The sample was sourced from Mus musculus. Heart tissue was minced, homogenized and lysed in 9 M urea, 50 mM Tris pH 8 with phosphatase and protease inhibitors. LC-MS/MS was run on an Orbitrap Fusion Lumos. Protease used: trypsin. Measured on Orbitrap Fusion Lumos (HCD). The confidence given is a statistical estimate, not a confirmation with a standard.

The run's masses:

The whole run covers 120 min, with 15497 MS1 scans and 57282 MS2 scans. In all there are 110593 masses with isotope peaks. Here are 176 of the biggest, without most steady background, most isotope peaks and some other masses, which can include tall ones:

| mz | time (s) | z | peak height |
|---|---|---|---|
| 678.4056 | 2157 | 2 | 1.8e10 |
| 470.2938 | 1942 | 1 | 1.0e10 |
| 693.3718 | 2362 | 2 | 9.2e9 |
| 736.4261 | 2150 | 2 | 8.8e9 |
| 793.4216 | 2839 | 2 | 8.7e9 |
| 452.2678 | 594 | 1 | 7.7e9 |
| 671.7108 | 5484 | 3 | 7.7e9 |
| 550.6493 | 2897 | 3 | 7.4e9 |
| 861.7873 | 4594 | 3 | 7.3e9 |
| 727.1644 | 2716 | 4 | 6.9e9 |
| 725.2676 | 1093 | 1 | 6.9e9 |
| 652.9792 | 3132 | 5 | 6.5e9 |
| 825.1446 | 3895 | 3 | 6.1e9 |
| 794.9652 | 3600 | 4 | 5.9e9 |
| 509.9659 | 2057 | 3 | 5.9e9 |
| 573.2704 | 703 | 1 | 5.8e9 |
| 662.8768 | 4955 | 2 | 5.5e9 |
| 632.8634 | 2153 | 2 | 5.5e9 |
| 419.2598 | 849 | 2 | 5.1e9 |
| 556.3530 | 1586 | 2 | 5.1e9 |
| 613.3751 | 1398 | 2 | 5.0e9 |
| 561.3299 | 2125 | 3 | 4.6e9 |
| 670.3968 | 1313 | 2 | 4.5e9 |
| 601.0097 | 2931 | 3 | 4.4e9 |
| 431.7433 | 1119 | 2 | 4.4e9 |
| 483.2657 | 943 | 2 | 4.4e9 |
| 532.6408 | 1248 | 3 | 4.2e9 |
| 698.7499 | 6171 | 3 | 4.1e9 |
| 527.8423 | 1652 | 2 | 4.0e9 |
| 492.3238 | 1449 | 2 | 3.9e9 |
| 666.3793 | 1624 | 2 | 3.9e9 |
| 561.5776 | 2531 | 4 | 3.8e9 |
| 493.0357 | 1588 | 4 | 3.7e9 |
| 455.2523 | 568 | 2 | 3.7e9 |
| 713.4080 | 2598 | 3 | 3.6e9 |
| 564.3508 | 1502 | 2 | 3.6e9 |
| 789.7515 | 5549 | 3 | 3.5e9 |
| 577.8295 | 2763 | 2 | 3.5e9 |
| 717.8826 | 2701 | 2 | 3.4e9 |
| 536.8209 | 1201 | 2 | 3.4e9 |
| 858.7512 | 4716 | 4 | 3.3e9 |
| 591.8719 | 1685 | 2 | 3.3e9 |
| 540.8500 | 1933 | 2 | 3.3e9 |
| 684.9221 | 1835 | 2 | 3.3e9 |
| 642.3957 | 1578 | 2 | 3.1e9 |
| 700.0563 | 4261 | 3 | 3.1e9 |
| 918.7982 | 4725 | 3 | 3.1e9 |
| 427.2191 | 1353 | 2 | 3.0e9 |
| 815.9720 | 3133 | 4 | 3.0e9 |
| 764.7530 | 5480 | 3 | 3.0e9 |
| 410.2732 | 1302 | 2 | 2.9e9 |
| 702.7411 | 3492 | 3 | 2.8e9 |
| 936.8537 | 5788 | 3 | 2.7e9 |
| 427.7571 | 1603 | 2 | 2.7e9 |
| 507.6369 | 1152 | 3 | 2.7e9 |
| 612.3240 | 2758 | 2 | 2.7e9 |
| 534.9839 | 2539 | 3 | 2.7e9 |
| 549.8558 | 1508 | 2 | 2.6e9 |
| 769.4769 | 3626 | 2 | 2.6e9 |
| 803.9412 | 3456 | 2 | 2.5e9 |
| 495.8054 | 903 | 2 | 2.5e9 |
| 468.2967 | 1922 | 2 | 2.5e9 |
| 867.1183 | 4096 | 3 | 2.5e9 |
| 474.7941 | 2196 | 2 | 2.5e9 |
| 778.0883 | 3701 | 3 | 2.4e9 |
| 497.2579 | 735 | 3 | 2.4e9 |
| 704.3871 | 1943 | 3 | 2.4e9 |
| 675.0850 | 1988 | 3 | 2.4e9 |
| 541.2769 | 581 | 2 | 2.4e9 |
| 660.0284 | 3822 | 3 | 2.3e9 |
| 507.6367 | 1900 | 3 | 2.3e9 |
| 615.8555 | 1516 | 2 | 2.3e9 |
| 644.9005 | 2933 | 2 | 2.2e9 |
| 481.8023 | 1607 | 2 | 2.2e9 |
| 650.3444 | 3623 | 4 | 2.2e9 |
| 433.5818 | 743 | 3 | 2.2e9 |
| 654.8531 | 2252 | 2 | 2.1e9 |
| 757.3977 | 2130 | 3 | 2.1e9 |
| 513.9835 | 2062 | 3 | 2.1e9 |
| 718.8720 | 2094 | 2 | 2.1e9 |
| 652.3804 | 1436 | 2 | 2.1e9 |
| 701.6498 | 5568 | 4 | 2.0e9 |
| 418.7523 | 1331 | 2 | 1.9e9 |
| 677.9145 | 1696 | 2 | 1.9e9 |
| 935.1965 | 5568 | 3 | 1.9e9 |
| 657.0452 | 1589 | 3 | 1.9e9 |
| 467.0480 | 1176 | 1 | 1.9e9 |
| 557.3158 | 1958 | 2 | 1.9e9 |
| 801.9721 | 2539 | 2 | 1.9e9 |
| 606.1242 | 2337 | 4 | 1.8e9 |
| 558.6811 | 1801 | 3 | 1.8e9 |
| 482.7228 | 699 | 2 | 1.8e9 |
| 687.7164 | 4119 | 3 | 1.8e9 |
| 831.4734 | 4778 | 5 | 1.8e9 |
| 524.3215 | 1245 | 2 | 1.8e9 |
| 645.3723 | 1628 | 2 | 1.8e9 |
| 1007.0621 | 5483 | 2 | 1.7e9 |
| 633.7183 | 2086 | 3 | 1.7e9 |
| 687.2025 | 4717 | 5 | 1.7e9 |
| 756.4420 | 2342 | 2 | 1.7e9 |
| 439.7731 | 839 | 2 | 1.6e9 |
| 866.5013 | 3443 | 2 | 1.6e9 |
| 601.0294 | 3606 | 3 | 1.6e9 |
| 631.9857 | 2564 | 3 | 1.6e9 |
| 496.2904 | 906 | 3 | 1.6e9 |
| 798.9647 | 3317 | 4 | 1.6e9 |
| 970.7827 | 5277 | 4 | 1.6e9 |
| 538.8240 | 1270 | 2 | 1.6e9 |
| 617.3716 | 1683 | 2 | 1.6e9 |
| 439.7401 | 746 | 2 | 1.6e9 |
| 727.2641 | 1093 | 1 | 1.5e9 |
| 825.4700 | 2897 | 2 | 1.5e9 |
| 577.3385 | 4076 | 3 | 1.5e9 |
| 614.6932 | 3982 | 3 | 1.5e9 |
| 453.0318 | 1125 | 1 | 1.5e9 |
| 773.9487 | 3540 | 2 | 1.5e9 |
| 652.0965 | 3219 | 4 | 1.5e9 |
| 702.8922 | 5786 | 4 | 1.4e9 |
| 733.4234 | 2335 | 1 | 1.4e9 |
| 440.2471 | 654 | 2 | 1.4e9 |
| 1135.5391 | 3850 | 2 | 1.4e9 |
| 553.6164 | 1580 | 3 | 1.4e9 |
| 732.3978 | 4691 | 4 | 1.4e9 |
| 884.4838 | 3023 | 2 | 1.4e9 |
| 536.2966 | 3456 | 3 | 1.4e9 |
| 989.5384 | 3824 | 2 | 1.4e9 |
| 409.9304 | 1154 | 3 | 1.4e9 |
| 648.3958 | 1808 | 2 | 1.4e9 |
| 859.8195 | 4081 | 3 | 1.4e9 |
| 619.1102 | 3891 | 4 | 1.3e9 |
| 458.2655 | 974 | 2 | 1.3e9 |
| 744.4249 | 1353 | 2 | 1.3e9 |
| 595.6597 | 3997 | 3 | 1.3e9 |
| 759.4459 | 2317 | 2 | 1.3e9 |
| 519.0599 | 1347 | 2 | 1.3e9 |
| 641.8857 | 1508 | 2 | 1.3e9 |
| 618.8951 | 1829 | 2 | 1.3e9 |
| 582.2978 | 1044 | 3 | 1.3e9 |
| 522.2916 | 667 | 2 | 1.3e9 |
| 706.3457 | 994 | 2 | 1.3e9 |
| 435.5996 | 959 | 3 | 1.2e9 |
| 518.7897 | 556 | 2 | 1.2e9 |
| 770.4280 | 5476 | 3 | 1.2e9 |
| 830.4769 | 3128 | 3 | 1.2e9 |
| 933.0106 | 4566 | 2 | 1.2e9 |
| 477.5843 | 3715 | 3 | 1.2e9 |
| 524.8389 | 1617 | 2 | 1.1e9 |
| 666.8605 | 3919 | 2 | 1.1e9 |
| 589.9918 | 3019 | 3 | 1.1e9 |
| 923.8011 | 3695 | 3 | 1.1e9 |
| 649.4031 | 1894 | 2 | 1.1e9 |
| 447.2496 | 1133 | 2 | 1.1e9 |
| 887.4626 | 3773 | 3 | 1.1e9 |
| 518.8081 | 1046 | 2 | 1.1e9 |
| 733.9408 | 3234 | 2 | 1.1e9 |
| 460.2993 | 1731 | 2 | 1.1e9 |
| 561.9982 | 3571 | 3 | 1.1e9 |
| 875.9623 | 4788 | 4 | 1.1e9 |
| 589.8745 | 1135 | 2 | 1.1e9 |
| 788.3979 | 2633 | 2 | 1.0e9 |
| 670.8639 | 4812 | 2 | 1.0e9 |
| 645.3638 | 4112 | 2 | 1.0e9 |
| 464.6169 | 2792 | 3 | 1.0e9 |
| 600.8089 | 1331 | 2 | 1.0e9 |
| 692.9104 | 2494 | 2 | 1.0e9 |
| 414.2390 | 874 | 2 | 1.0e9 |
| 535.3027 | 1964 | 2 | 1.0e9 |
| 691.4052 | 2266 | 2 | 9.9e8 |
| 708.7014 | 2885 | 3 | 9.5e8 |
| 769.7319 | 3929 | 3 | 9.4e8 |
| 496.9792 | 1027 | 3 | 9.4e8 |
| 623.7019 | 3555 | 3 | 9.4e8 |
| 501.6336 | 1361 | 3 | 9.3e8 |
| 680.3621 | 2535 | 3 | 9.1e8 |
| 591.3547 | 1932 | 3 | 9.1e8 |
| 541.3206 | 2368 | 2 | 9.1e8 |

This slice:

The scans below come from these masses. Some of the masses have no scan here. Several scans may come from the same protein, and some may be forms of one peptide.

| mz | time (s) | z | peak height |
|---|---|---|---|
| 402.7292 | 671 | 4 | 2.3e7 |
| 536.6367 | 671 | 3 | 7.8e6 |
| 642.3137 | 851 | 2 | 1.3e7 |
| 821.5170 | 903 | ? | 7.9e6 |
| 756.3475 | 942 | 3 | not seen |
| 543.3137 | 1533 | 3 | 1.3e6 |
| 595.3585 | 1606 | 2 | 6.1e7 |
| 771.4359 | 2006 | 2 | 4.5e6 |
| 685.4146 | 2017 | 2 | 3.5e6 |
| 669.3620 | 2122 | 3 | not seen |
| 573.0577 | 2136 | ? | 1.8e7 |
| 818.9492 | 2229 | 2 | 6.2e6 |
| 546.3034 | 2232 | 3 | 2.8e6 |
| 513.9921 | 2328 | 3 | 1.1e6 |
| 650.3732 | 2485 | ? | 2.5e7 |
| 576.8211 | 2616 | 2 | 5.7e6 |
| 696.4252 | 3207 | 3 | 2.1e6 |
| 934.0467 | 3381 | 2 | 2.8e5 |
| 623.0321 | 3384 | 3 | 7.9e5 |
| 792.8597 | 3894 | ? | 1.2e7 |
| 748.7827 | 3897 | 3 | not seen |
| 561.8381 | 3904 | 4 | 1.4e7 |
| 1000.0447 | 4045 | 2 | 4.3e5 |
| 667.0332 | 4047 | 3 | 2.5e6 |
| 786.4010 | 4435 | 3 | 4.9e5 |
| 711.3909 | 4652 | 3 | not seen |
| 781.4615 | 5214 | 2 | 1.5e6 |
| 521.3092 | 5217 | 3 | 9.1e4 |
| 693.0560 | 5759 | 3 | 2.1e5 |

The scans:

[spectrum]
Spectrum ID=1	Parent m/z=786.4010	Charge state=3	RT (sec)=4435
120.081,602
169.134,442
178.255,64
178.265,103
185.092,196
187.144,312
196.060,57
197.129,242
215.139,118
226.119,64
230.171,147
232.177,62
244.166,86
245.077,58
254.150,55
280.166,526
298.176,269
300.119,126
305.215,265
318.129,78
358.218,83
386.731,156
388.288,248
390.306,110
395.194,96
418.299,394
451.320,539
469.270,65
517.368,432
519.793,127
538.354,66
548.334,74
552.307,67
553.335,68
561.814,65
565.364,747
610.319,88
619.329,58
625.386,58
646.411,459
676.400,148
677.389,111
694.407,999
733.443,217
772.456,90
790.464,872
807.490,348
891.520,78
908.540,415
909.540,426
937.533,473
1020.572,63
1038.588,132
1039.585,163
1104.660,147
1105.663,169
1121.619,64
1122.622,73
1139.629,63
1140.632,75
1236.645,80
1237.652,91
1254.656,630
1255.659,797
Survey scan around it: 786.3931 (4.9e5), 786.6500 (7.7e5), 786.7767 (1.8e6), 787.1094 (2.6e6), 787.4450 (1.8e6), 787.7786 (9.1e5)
Putative peptide: unknown
Some peaks fit a peptide that may have been co-isolated: [+304.2071]-LVESGFTTDPVTIENK[+304.2071] (3+), giving y1 451.320, b2 517.368, y2 565.364, b3 646.411, y3 694.407, b4 733.443, b5 790.464, y4 807.490, y5 908.540, b6 937.533, y7 1104.660, b8 1139.629, b9 1254.656

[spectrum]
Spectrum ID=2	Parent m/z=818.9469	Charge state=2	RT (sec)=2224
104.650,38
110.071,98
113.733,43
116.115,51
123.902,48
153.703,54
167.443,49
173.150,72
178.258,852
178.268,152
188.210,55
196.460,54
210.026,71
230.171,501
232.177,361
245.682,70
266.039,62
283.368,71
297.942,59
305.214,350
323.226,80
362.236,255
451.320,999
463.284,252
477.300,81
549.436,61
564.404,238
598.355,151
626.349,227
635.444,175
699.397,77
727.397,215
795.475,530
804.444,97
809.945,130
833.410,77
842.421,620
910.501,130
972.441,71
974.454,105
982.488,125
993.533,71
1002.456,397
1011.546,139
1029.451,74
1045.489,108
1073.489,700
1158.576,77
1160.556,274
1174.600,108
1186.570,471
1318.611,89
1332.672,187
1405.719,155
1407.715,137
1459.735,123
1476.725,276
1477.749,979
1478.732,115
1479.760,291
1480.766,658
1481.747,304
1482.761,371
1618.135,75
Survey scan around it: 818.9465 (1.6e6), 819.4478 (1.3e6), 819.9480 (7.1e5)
Putative peptide: [+304.2071]-GTYTDC[+57.0215]AIK[+304.2071], probability 0.99
Protein: Collagen alpha-1(VI) chain (Col6a1, Q04857)
What each peak is:
mz,ion
451.320,y1
564.404,y2
635.444,y3
795.475,y4
910.501,y5
1011.546,y6
1174.600,y7
362.236,b1
463.284,b2
626.349,b3
727.397,b4
842.421,b5
1002.456,b6
1073.489,b7
1186.570,b8
993.533,y6-H2O
598.355,a3
699.397,a4
974.454,a6
1045.489,a7
1158.576,a8
809.945,prec-H2O++
305.214,cleaved tag

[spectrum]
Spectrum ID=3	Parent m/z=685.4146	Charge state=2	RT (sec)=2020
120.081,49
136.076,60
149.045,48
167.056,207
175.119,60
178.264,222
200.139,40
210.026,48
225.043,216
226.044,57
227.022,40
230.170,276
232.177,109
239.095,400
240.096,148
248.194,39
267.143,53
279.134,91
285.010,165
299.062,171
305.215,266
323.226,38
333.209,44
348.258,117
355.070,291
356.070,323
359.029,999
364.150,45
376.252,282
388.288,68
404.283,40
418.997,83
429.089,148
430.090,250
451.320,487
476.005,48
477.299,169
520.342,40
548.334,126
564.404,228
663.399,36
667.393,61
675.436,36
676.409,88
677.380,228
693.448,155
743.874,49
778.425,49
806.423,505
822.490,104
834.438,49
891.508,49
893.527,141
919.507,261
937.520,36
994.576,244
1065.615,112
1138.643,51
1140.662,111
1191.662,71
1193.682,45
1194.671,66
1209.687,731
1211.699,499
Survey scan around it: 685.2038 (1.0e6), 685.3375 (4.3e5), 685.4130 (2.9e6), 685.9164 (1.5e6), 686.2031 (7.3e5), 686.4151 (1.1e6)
Putative peptide: [+304.2071]-ATAEELK[+304.2071], probability 0.99
Protein: Ras association domain-containing protein 8 (Rassf8, Q8CJ96)
What each peak is:
mz,ion
451.320,y1
564.404,y2
693.448,y3
822.490,y4
893.527,y5
994.576,y6
376.252,b1
477.299,b2
548.334,b3
677.380,b4
806.423,b5
919.507,b6
675.436,y3-H2O
348.258,a1
520.342,a3
778.425,a5
891.508,a6
676.409,prec-H2O++
305.215,cleaved tag

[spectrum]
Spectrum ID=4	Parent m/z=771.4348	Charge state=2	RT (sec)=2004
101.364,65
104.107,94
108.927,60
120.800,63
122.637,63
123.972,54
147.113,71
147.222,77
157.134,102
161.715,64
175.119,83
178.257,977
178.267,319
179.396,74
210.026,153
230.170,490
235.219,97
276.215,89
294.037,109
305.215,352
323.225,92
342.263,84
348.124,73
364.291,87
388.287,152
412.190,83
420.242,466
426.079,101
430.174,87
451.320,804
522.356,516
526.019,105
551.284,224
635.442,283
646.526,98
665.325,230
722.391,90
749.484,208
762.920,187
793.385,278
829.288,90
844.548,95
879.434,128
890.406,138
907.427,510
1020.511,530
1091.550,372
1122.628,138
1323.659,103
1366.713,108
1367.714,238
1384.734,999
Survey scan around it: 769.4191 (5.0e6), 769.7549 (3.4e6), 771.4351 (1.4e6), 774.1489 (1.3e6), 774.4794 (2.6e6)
Putative peptide: [+304.2071]-DMNQNLAK[+304.2071], probability 0.99
Protein: Monofunctional C1-tetrahydrofolate synthase, mitochondrial (Mthfd1l, Q3V3R1)
What each peak is:
mz,ion
451.320,y1
522.356,y2
635.442,y3
749.484,y4
1122.628,y7
420.242,b1
551.284,b2
665.325,b3
793.385,b4
907.427,b5
1020.511,b6
1091.550,b7
890.406,b5-NH3
879.434,a5
762.920,prec-NH3++
305.215,cleaved tag

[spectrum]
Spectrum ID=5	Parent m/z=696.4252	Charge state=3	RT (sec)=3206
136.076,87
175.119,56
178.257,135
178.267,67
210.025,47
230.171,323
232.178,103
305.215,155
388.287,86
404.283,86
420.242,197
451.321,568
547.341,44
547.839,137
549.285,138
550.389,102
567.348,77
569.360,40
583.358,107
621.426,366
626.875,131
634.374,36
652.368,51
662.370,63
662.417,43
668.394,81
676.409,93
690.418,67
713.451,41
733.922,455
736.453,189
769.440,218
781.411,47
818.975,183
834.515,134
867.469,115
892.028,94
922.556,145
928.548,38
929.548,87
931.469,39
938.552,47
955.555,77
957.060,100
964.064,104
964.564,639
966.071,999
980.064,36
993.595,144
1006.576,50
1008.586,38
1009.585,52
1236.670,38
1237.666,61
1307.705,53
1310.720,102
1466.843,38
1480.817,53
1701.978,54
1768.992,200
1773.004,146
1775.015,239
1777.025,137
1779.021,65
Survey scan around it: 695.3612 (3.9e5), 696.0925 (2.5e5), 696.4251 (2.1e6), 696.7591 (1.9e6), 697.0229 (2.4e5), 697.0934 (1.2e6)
Putative peptide: [+304.2071]-DELK[+304.2071]ASVDAVK[+304.2071], probability 0.99
Protein: Collagen alpha-1(VI) chain (Col6a1, Q04857)
What each peak is:
mz,ion
451.321,y1
550.389,y2
621.426,y3
736.453,y4
922.556,y6
993.595,y7
713.451,y8++
834.515,y10++
420.242,b1
549.285,b2
662.370,b3
547.839,b4++
583.358,b5++
626.875,b6++
676.409,b7++
1466.843,b8
733.922,b8++
769.440,b9++
818.975,b10++
634.374,a3
690.418,prec-H2O+++
305.215,cleaved tag

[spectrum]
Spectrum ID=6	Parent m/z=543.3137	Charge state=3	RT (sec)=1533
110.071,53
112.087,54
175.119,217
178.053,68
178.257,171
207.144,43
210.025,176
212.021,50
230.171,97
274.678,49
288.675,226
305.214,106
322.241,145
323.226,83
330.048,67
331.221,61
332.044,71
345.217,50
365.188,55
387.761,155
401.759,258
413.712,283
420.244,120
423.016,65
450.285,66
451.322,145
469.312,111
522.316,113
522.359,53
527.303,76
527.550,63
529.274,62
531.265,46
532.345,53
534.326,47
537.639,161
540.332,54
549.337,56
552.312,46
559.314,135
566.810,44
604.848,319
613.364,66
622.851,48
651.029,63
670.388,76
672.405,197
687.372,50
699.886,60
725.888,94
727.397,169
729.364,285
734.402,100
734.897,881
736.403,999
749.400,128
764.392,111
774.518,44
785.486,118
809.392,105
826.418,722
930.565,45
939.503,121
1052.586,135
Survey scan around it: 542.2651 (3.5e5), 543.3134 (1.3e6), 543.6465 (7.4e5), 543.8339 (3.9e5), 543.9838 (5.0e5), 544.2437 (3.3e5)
Putative peptide: [+304.2071]-DRLLPPTQNNR, probability 0.99
Protein: Collagen alpha-1(VI) chain (Col6a1, Q04857)
What each peak is:
mz,ion
175.119,y1
531.265,y4
729.364,y6
365.188,y6++
826.418,y7
413.712,y7++
939.503,y8
1052.586,y9
604.848,y10++
420.244,b1
288.675,b2++
345.217,b3++
401.759,b4++
450.285,b5++
549.337,b7++
613.364,b8++
670.388,b9++
809.392,y7-NH3
559.314,b2-NH3
672.405,b3-NH3
785.486,b4-NH3
540.332,b7-H2O++
537.639,prec-NH3+++
112.087,immonium R-NH3
305.214,cleaved tag

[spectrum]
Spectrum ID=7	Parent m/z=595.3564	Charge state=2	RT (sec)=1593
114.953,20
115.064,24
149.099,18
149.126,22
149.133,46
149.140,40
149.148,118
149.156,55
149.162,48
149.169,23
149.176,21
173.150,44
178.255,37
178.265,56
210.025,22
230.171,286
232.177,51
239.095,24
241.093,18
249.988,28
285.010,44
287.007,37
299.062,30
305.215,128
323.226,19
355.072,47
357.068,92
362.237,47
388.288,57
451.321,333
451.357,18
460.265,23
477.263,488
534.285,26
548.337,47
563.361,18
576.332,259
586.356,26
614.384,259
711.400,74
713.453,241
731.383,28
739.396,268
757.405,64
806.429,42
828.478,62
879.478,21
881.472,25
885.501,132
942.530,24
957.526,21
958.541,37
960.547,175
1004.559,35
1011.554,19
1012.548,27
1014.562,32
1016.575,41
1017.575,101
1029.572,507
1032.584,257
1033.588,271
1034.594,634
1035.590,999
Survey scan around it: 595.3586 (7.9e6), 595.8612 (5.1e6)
Putative peptide: unknown

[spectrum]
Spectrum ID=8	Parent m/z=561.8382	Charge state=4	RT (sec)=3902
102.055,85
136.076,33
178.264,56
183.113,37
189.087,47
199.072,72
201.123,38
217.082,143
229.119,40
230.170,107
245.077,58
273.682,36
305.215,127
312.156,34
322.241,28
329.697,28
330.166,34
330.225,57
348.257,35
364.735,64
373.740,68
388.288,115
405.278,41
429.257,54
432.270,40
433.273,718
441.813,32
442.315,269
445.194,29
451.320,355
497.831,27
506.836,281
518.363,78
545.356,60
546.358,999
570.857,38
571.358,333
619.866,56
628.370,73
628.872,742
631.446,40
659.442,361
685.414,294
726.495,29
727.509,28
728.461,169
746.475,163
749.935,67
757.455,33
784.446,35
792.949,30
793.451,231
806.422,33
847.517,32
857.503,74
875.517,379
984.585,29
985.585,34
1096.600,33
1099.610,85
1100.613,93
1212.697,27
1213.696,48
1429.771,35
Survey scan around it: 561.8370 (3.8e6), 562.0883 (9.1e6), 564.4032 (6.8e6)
Putative peptide: [+304.2071]-QLLSELDEEK[+304.2071]K[+304.2071], probability 0.99
Protein: SH3 domain-containing kinase-binding protein 1 (Sh3kbp1, Q8R550)
What each peak is:
mz,ion
451.320,y1
442.315,y2++
506.836,y3++
571.358,y4++
628.872,y5++
685.414,y6++
749.935,y7++
793.451,y8++
433.273,b1
546.358,b2
659.442,b3
746.475,b4
875.517,b5
497.831,y3-H2O++
619.866,y5-H2O++
784.446,y8-H2O++
728.461,b4-H2O
857.503,b5-H2O
405.278,a1
518.363,a2
631.446,a3
847.517,a5
183.113,int LS-H2O
189.087,int SE-CO
199.072,int SE-H2O
201.123,int LS
217.082,int SE
229.119,int LD
245.077,int DE
312.156,int LSE-H2O
330.166,int LSE
445.194,int SELD
806.422,int DEEK[+304.2071]
102.055,immonium E
305.215,cleaved tag

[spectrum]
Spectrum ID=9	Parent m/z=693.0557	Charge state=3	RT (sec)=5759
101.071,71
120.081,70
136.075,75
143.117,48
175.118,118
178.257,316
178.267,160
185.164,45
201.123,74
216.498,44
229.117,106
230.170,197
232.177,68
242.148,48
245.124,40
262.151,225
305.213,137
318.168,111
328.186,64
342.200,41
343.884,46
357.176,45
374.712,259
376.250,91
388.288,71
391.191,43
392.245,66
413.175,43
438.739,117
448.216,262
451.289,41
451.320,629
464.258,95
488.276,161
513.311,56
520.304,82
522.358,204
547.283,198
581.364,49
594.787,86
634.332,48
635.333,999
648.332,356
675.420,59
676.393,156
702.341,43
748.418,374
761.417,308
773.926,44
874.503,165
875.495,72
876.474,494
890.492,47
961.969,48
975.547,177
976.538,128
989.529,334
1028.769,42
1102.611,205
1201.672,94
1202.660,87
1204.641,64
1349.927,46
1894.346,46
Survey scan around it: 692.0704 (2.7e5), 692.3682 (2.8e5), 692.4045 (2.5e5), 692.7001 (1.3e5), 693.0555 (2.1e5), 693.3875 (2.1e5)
Putative peptide: [+304.2071]-GSADLQEDVVLMRALR, probability 0.60
Protein: Dynein, axonemal, heavy chain 10 (Dnah10, D3YYQ8), if the peptide is right
What each peak is:
mz,ion
175.118,y1
1201.672,y10
520.304,b3
635.333,b4
748.418,b5
876.474,b6
357.176,int DLQ
101.071,immonium Q
305.213,cleaved tag

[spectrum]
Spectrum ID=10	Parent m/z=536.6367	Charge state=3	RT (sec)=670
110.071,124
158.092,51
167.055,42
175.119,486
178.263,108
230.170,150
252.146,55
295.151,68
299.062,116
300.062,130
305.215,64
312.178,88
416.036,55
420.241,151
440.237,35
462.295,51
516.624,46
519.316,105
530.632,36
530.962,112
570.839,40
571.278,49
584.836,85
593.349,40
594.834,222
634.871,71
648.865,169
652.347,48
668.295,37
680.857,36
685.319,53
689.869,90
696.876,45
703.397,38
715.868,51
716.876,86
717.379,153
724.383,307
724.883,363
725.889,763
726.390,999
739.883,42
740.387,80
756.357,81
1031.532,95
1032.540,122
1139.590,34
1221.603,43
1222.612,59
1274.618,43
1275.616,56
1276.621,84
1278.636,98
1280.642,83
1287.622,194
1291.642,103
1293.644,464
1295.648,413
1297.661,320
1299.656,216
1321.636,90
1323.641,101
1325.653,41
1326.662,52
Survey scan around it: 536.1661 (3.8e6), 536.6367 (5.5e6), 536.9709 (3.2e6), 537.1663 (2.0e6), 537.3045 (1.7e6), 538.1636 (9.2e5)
Putative peptide: [+304.2071]-DK[+304.2071]ANMQHR, probability 0.99
Protein: Heterogeneous nuclear ribonucleoprotein H (Hnrnph1, O35737) (or a close relative)
What each peak is:
mz,ion
175.119,y1
312.178,y2
440.237,y3
571.278,y4
685.319,y5
756.357,y6
594.834,y7++
420.241,b1
462.295,b3++
519.316,b4++
584.836,b5++
648.865,b6++
158.092,y1-NH3
295.151,y2-NH3
668.295,y5-NH3
530.632,prec-H2O+++
530.962,prec-NH3+++
110.071,immonium H
305.215,cleaved tag

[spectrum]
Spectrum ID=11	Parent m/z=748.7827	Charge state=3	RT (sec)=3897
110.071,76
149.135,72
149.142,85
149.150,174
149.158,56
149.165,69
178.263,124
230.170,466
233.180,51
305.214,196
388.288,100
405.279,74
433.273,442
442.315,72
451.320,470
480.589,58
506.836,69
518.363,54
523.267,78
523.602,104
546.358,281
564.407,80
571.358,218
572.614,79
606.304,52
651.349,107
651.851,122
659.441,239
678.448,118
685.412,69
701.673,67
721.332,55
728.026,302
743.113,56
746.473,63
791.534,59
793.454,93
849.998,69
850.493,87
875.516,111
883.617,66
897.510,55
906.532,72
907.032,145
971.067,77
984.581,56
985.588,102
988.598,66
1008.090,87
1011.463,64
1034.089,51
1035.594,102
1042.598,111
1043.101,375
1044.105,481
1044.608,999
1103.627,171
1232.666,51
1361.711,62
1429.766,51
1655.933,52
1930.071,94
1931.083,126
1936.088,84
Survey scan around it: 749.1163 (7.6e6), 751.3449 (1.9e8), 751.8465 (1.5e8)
Same neutral mass as scan 8, in a different charge state and at about the same time. Shared peaks include scan 8's b4, b5, y1, y2++, y3++, y4++, y6++ and y8++.
Putative peptide: [+304.2071]-QLLSELDEEK[+304.2071]K[+304.2071], probability 0.99
Protein: SH3 domain-containing kinase-binding protein 1 (Sh3kbp1, Q8R550)
What each peak is:
mz,ion
451.320,y1
883.617,y2
442.315,y2++
506.836,y3++
571.358,y4++
685.412,y6++
793.454,y8++
849.998,y9++
906.532,y10++
433.273,b1
546.358,b2
659.441,b3
746.473,b4
875.516,b5
988.598,b6
1103.627,b7
1232.666,b8
1361.711,b9
897.510,b10++
405.279,a1
518.363,a2
305.214,cleaved tag
850.493,y9++ M+1
907.032,y10++ M+1

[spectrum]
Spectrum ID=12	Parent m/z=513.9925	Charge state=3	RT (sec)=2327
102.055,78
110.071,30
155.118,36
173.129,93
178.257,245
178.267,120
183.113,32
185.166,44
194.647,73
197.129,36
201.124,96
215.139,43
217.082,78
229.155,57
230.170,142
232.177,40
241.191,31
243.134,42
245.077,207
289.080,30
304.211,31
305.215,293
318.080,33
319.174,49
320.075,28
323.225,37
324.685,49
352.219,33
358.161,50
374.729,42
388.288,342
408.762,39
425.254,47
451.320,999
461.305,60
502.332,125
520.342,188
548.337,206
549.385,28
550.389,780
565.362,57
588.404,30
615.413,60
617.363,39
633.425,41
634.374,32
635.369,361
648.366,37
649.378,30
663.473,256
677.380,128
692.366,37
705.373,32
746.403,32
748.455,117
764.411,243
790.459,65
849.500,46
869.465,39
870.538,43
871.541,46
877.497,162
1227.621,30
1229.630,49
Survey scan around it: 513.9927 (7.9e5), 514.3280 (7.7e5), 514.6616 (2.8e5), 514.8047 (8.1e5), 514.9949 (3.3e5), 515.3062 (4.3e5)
Putative peptide: LSK[+304.2071]DELVK[+304.2071], probability 0.99
Protein: Collagen alpha-1(VI) chain (Col6a1, Q04857)
What each peak is:
mz,ion
451.320,y1
550.389,y2
663.473,y3
201.124,b2
633.425,b3
748.455,b4
374.729,b4++
877.497,b5
183.113,b2-H2O
615.413,b3-H2O
173.129,a2
849.500,a5
358.161,int DEL
635.369,int SK[+304.2071]D
677.380,int K[+304.2071]DE
764.411,int SK[+304.2071]DE
790.459,int K[+304.2071]DEL
102.055,immonium E
305.215,cleaved tag

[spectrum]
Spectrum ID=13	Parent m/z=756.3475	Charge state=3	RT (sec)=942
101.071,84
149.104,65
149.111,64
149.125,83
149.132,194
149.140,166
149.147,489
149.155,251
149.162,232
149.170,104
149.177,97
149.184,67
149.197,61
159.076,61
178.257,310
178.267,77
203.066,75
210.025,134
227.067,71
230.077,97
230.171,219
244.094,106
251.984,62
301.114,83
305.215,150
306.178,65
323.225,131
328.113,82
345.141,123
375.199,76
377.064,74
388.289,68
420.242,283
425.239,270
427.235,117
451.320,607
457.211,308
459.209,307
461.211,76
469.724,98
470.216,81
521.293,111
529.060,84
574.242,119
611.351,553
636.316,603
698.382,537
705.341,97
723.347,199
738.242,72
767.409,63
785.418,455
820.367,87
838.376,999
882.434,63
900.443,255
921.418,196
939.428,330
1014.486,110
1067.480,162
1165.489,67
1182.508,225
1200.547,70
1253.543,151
Putative peptide: [+304.2071]-DTDSDTQDANDSSC[+57.0215]K[+304.2071], probability 0.99
Protein: Disks large-associated protein 4 (Dlgap4, B1AZP2)
What each peak is:
mz,ion
451.320,y1
611.351,y2
306.178,y2++
698.382,y3
785.418,y4
900.443,y5
1014.486,y6
1200.547,y8
420.242,b1
521.293,b2
636.316,b3
723.347,b4
838.376,b5
939.428,b6
1067.480,b7
1182.508,b8
1253.543,b9
767.409,y4-H2O
882.434,y5-H2O
705.341,b4-H2O
820.367,b5-H2O
921.418,b6-H2O
1165.489,b8-NH3
203.066,int DS
230.077,int ND
244.094,int QD
301.114,int DAN
345.141,int DTQ
101.071,immonium Q
305.215,cleaved tag

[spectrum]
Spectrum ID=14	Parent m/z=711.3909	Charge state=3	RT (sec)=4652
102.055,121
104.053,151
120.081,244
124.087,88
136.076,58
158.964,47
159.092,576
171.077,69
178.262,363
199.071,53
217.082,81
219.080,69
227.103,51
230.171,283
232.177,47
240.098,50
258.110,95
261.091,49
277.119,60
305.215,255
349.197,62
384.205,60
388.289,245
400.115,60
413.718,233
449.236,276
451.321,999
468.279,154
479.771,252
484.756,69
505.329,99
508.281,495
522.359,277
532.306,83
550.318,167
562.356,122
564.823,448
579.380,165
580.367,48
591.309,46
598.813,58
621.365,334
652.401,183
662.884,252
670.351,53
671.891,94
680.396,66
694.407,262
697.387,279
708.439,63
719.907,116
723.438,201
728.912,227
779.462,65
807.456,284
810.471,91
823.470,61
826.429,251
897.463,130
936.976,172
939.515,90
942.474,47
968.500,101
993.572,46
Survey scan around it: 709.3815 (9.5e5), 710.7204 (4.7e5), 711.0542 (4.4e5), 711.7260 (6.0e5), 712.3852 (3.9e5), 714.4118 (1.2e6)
Putative peptide: [+304.2071]-TVFASEQELDWAK[+304.2071], probability 0.99
Protein: Sideroflexin-2 (Sfxn2, Q925N2)
What each peak is:
mz,ion
451.321,y1
522.359,y2
708.439,y3
823.470,y4
505.329,b2
652.401,b3
723.438,b4
810.471,b5
939.515,b6
102.055,immonium E
120.081,immonium F
159.092,immonium W
305.215,cleaved tag

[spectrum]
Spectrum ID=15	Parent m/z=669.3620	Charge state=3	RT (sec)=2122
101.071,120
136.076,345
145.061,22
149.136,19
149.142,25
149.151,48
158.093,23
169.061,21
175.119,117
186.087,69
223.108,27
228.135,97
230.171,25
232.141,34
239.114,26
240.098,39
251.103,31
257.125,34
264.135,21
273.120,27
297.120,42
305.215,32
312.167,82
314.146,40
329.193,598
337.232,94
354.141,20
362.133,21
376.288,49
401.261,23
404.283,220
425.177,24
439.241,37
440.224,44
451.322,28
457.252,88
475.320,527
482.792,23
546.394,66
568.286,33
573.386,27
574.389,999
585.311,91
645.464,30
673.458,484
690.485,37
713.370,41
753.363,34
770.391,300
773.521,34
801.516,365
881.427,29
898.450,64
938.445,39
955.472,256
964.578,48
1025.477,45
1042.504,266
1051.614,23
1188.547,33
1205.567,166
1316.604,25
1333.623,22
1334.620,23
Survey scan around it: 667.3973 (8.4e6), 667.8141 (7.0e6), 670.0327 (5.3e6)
Putative peptide: [+304.2071]-VAVVQYSGQGQQQPGR, probability 0.99
Protein: Collagen alpha-1(VI) chain (Col6a1, Q04857)
What each peak is:
mz,ion
175.119,y1
232.141,y2
329.193,y3
457.252,y4
585.311,y5
713.370,y6
770.391,y7
898.450,y8
955.472,y9
1042.504,y10
1205.567,y11
1333.623,y12
404.283,b1
475.320,b2
574.389,b3
673.458,b4
801.516,b5
964.578,b6
1051.614,b7
158.093,y1-NH3
312.167,y3-NH3
439.241,y4-H2O
440.224,y4-NH3
568.286,y5-NH3
753.363,y7-NH3
881.427,y8-NH3
938.445,y9-NH3
1025.477,y10-NH3
1188.547,y11-NH3
1316.604,y12-NH3
376.288,a1
546.394,a3
645.464,a4
773.521,a5
145.061,int SG
186.087,int GQ
223.108,int YS-CO
228.135,int VQ
251.103,int YS
257.125,int QQ
273.120,int SGQ
314.146,int QGQ
101.071,immonium Q
136.076,immonium Y
305.215,cleaved tag
1334.620,y12 M+1

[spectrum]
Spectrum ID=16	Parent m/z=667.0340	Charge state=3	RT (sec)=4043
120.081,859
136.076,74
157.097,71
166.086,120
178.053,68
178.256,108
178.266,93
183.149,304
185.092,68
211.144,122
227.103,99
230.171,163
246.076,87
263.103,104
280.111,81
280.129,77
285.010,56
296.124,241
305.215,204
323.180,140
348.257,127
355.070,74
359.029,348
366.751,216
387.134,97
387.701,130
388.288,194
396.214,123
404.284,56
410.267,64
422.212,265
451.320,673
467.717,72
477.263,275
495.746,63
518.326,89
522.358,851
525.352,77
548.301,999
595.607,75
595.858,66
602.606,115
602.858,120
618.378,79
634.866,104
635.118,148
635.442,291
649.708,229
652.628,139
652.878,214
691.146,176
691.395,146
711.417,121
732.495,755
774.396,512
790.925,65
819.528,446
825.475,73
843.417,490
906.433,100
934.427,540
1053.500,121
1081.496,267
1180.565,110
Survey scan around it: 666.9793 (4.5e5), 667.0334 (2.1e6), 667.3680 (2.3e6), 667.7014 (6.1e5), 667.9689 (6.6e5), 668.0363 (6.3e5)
Putative peptide: [+304.2071]-GDAPEC[+57.0215]FVSPLAK[+304.2071], probability 0.99
Protein: Monofunctional C1-tetrahydrofolate synthase, mitochondrial (Mthfd1l, Q3V3R1)
What each peak is:
mz,ion
451.320,y1
522.358,y2
635.442,y3
732.495,y4
366.751,y4++
819.528,y5
410.267,y5++
477.263,b2
548.301,b3
774.396,b5
934.427,b6
1081.496,b7
1180.565,b8
906.433,a6
1053.500,a7
157.097,int SP-CO
183.149,int PL-CO
185.092,int SP
211.144,int PL
227.103,int PE
387.134,int PEC[+57.0215]
120.081,immonium F
305.215,cleaved tag

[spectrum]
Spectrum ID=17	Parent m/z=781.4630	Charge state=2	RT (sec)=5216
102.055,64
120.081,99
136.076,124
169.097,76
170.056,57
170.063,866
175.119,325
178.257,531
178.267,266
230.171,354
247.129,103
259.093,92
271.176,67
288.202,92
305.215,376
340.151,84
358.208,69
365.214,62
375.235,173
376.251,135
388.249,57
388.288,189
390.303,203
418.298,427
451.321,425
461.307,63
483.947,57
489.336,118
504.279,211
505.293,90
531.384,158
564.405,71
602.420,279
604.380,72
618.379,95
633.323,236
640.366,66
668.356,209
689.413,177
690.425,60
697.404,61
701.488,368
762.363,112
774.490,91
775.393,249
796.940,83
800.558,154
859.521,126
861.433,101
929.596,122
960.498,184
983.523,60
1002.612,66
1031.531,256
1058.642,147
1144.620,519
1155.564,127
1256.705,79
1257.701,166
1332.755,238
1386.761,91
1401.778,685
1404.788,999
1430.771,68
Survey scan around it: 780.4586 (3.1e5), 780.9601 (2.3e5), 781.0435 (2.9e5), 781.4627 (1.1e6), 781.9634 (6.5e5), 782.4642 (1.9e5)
Putative peptide: [+304.2071]-ILAVVEEESIR, probability 0.99
Protein: Polyamine deacetylase HDAC10 (Hdac10, Q6P3E7)
What each peak is:
mz,ion
175.119,y1
288.202,y2
375.235,y3
504.279,y4
633.323,y5
762.363,y6
861.433,y7
960.498,y8
1031.531,y9
1144.620,y10
418.298,b1
531.384,b2
602.420,b3
701.488,b4
800.558,b5
929.596,b6
1058.642,b7
271.176,y2-NH3
358.208,y3-NH3
1256.705,b9-H2O
390.303,a1
102.055,immonium E
305.215,cleaved tag

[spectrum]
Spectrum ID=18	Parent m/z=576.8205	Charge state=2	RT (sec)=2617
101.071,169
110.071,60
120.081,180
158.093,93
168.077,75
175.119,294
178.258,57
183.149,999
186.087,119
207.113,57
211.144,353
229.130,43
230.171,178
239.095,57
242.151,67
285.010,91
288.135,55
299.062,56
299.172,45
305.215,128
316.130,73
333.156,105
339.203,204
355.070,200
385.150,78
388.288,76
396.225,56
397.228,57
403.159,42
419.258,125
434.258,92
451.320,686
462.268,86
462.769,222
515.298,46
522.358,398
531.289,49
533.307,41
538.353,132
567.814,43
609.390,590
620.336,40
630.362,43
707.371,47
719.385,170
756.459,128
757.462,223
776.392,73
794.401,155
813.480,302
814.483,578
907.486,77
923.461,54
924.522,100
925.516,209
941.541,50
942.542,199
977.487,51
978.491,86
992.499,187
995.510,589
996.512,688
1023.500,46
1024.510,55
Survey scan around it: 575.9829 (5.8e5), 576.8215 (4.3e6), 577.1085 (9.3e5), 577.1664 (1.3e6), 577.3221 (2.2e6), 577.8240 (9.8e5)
Putative peptide: [+304.2071]-EWSSLAR, probability 0.90
Protein: AMP deaminase 3 (Ampd3, O08739)
What each peak is:
mz,ion
175.119,y1
533.307,y5
719.385,y6
434.258,b1
620.336,b2
707.371,b3
794.401,b4
907.486,b5
158.093,y1-NH3
229.130,y2-NH3
515.298,y5-H2O
776.392,b4-H2O
567.814,prec-H2O++
305.215,cleaved tag

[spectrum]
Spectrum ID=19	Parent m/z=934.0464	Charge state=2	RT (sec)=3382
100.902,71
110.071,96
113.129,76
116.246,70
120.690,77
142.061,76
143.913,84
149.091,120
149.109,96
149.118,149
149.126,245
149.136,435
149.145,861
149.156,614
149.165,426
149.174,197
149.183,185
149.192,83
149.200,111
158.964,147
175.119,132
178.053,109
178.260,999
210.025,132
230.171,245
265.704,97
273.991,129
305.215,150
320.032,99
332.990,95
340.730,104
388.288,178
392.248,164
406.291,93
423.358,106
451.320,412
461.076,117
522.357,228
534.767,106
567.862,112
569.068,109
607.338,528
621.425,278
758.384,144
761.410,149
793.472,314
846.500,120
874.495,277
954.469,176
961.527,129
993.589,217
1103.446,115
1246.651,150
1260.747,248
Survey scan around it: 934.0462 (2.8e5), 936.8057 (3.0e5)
Putative peptide: [+304.2071]-STNPGISIGDVAK[+304.2071], probability 0.99
Protein: High mobility group protein B3 (Hmgb3, O54879)
What each peak is:
mz,ion
451.320,y1
522.357,y2
621.425,y3
793.472,y5
993.589,y7
1260.747,y10
392.248,b1
607.338,b3
761.410,b5
874.495,b6
961.527,b7
1246.651,b10
846.500,a6
305.215,cleaved tag

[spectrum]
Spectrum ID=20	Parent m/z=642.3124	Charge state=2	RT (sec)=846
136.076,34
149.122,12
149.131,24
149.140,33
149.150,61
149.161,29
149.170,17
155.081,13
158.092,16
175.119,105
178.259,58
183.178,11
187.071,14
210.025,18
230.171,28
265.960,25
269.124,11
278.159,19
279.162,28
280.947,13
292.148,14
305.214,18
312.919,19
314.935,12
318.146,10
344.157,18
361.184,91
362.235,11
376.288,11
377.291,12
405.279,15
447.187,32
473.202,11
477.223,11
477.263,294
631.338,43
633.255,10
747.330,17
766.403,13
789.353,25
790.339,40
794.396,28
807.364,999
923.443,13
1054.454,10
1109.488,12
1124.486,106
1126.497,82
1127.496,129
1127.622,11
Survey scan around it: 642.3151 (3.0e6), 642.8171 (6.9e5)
Putative peptide: [+304.2071]-GDPGYEGER, probability 0.99
Protein: Collagen alpha-1(VI) chain (Col6a1, Q04857)
What each peak is:
mz,ion
175.119,y1
361.184,y3
807.364,y7
362.235,b1
477.263,b2
631.338,b4
794.396,b5
923.443,b6
158.092,y1-NH3
344.157,y3-NH3
473.202,y4-NH3
318.146,y5-H2O++
789.353,y7-H2O
790.339,y7-NH3
766.403,a5
155.081,int PG
187.071,int EG
447.187,int PGYE
633.255,int PGYEGE
136.076,immonium Y
305.214,cleaved tag

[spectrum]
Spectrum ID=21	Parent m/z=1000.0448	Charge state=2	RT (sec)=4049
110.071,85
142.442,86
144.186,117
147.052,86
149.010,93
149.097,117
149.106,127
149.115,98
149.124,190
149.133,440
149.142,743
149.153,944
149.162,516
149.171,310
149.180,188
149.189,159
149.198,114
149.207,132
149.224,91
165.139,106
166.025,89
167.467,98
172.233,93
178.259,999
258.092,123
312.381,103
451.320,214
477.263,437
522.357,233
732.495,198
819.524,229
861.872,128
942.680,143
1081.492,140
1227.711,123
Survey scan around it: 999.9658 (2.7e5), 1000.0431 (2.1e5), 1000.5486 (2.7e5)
Same neutral mass as scan 16, in a different charge state and at about the same time. Shared peaks include scan 16's b2, b7, y1, y2, y4 and y5.
Putative peptide: [+304.2071]-GDAPEC[+57.0215]FVSPLAK[+304.2071], probability 0.99
Protein: Monofunctional C1-tetrahydrofolate synthase, mitochondrial (Mthfd1l, Q3V3R1)
What each peak is:
mz,ion
451.320,y1
522.357,y2
732.495,y4
819.524,y5
477.263,b2
1081.492,b7

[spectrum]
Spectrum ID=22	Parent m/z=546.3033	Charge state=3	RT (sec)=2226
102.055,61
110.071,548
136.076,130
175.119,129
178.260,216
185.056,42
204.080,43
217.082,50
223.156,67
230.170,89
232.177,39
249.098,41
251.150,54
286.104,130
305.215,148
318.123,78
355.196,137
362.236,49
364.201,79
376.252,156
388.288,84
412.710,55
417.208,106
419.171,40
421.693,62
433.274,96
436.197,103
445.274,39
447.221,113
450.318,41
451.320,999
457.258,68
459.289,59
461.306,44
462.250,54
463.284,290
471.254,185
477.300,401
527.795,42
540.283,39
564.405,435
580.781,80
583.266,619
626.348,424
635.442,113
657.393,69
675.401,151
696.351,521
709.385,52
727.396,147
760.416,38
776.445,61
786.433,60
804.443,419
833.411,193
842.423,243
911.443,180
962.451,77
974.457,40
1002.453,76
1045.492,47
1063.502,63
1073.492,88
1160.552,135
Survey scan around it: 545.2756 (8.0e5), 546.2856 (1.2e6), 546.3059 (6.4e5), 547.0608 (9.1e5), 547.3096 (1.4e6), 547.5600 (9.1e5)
The same neutral mass as scan 2, at another charge and at about the same time. Recurring here: that scan's b3, b4, b5, b6, b7, y1, y2 and y3.
Putative peptide: [+304.2071]-GTYTDC[+57.0215]AIK[+304.2071], probability 0.99
Protein: Collagen alpha-1(VI) chain (Col6a1, Q04857)
What each peak is:
mz,ion
451.320,y1
564.405,y2
635.442,y3
362.236,b1
463.284,b2
626.348,b3
727.396,b4
842.423,b5
1002.453,b6
1073.492,b7
445.274,b2-H2O
709.385,b4-H2O
974.457,a6
1045.492,a7
136.076,immonium Y
305.215,cleaved tag
Likely co-fragmented peptide: [+304.2071]-ATPTEHLFTC[+57.0215]R (3+), giving y1 175.119, y3 436.197, b2 477.300, y4 583.266, b4 675.401, y5 696.351, b5 804.443, y6 833.411, y7 962.451, y8 1063.502, y9 1160.552

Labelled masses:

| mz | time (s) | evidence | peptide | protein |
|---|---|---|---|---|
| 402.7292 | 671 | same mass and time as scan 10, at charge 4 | [+304.2071]-DK[+304.2071]ANMQHR | Hnrnph1 (or a close relative) |
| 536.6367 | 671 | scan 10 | [+304.2071]-DK[+304.2071]ANMQHR | Hnrnph1 (or a close relative) |
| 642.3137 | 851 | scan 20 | [+304.2071]-GDPGYEGER | Col6a1 |
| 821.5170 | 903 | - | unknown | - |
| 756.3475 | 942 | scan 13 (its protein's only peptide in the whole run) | [+304.2071]-DTDSDTQDANDSSC[+57.0215]K[+304.2071] | Dlgap4 (rests on one peptide) |
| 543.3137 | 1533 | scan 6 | [+304.2071]-DRLLPPTQNNR | Col6a1 |
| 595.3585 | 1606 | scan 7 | unknown | - |
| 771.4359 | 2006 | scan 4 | [+304.2071]-DMNQNLAK[+304.2071] | Mthfd1l |
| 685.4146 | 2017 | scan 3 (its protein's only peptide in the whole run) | [+304.2071]-ATAEELK[+304.2071] | Rassf8 (rests on one peptide) |
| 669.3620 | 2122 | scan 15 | [+304.2071]-VAVVQYSGQGQQQPGR | Col6a1 |
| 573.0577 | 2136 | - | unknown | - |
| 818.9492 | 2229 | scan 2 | [+304.2071]-GTYTDC[+57.0215]AIK[+304.2071] | Col6a1 |
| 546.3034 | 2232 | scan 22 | [+304.2071]-GTYTDC[+57.0215]AIK[+304.2071] | Col6a1 |
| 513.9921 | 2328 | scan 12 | LSK[+304.2071]DELVK[+304.2071] | Col6a1 |
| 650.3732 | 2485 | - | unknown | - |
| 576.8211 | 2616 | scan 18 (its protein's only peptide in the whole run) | [+304.2071]-EWSSLAR | Ampd3 (rests on one peptide) |
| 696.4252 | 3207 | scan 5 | [+304.2071]-DELK[+304.2071]ASVDAVK[+304.2071] | Col6a1 |
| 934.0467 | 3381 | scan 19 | [+304.2071]-STNPGISIGDVAK[+304.2071] | Hmgb3 |
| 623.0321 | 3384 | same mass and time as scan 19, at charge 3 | [+304.2071]-STNPGISIGDVAK[+304.2071] | Hmgb3 |
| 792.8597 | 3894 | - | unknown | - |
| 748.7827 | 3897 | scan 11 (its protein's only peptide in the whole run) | [+304.2071]-QLLSELDEEK[+304.2071]K[+304.2071] | Sh3kbp1 (rests on one peptide) |
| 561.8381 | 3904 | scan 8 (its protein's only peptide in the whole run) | [+304.2071]-QLLSELDEEK[+304.2071]K[+304.2071] | Sh3kbp1 (rests on one peptide) |
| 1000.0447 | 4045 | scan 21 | [+304.2071]-GDAPEC[+57.0215]FVSPLAK[+304.2071] | Mthfd1l |
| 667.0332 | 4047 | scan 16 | [+304.2071]-GDAPEC[+57.0215]FVSPLAK[+304.2071] | Mthfd1l |
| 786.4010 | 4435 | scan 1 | unknown | - |
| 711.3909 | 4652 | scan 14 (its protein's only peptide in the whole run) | [+304.2071]-TVFASEQELDWAK[+304.2071] | Sfxn2 (rests on one peptide) |
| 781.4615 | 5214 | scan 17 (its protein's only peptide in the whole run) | [+304.2071]-ILAVVEEESIR | Hdac10 (rests on one peptide) |
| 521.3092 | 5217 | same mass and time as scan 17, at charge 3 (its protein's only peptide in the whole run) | [+304.2071]-ILAVVEEESIR | Hdac10 (rests on one peptide) |
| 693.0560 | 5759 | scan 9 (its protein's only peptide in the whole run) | [+304.2071]-GSADLQEDVVLMRALR (uncertain) | Dnah10, if the peptide is right (rests on one peptide) |

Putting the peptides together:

- Scans 2, 5, 6, 12, 15, 20 and 22: 6 peptides of Collagen alpha-1(VI) chain (Col6a1, Q04857). These scans cover residues 110-120, 125-133, 262-270, 644-651, 711-721 and 870-885 of its 1025 residues.
- Scans 4, 16 and 21: 2 peptides of Monofunctional C1-tetrahydrofolate synthase, mitochondrial (Mthfd1l, Q3V3R1). These scans cover residues 112-119 and 192-204 of its 977 residues.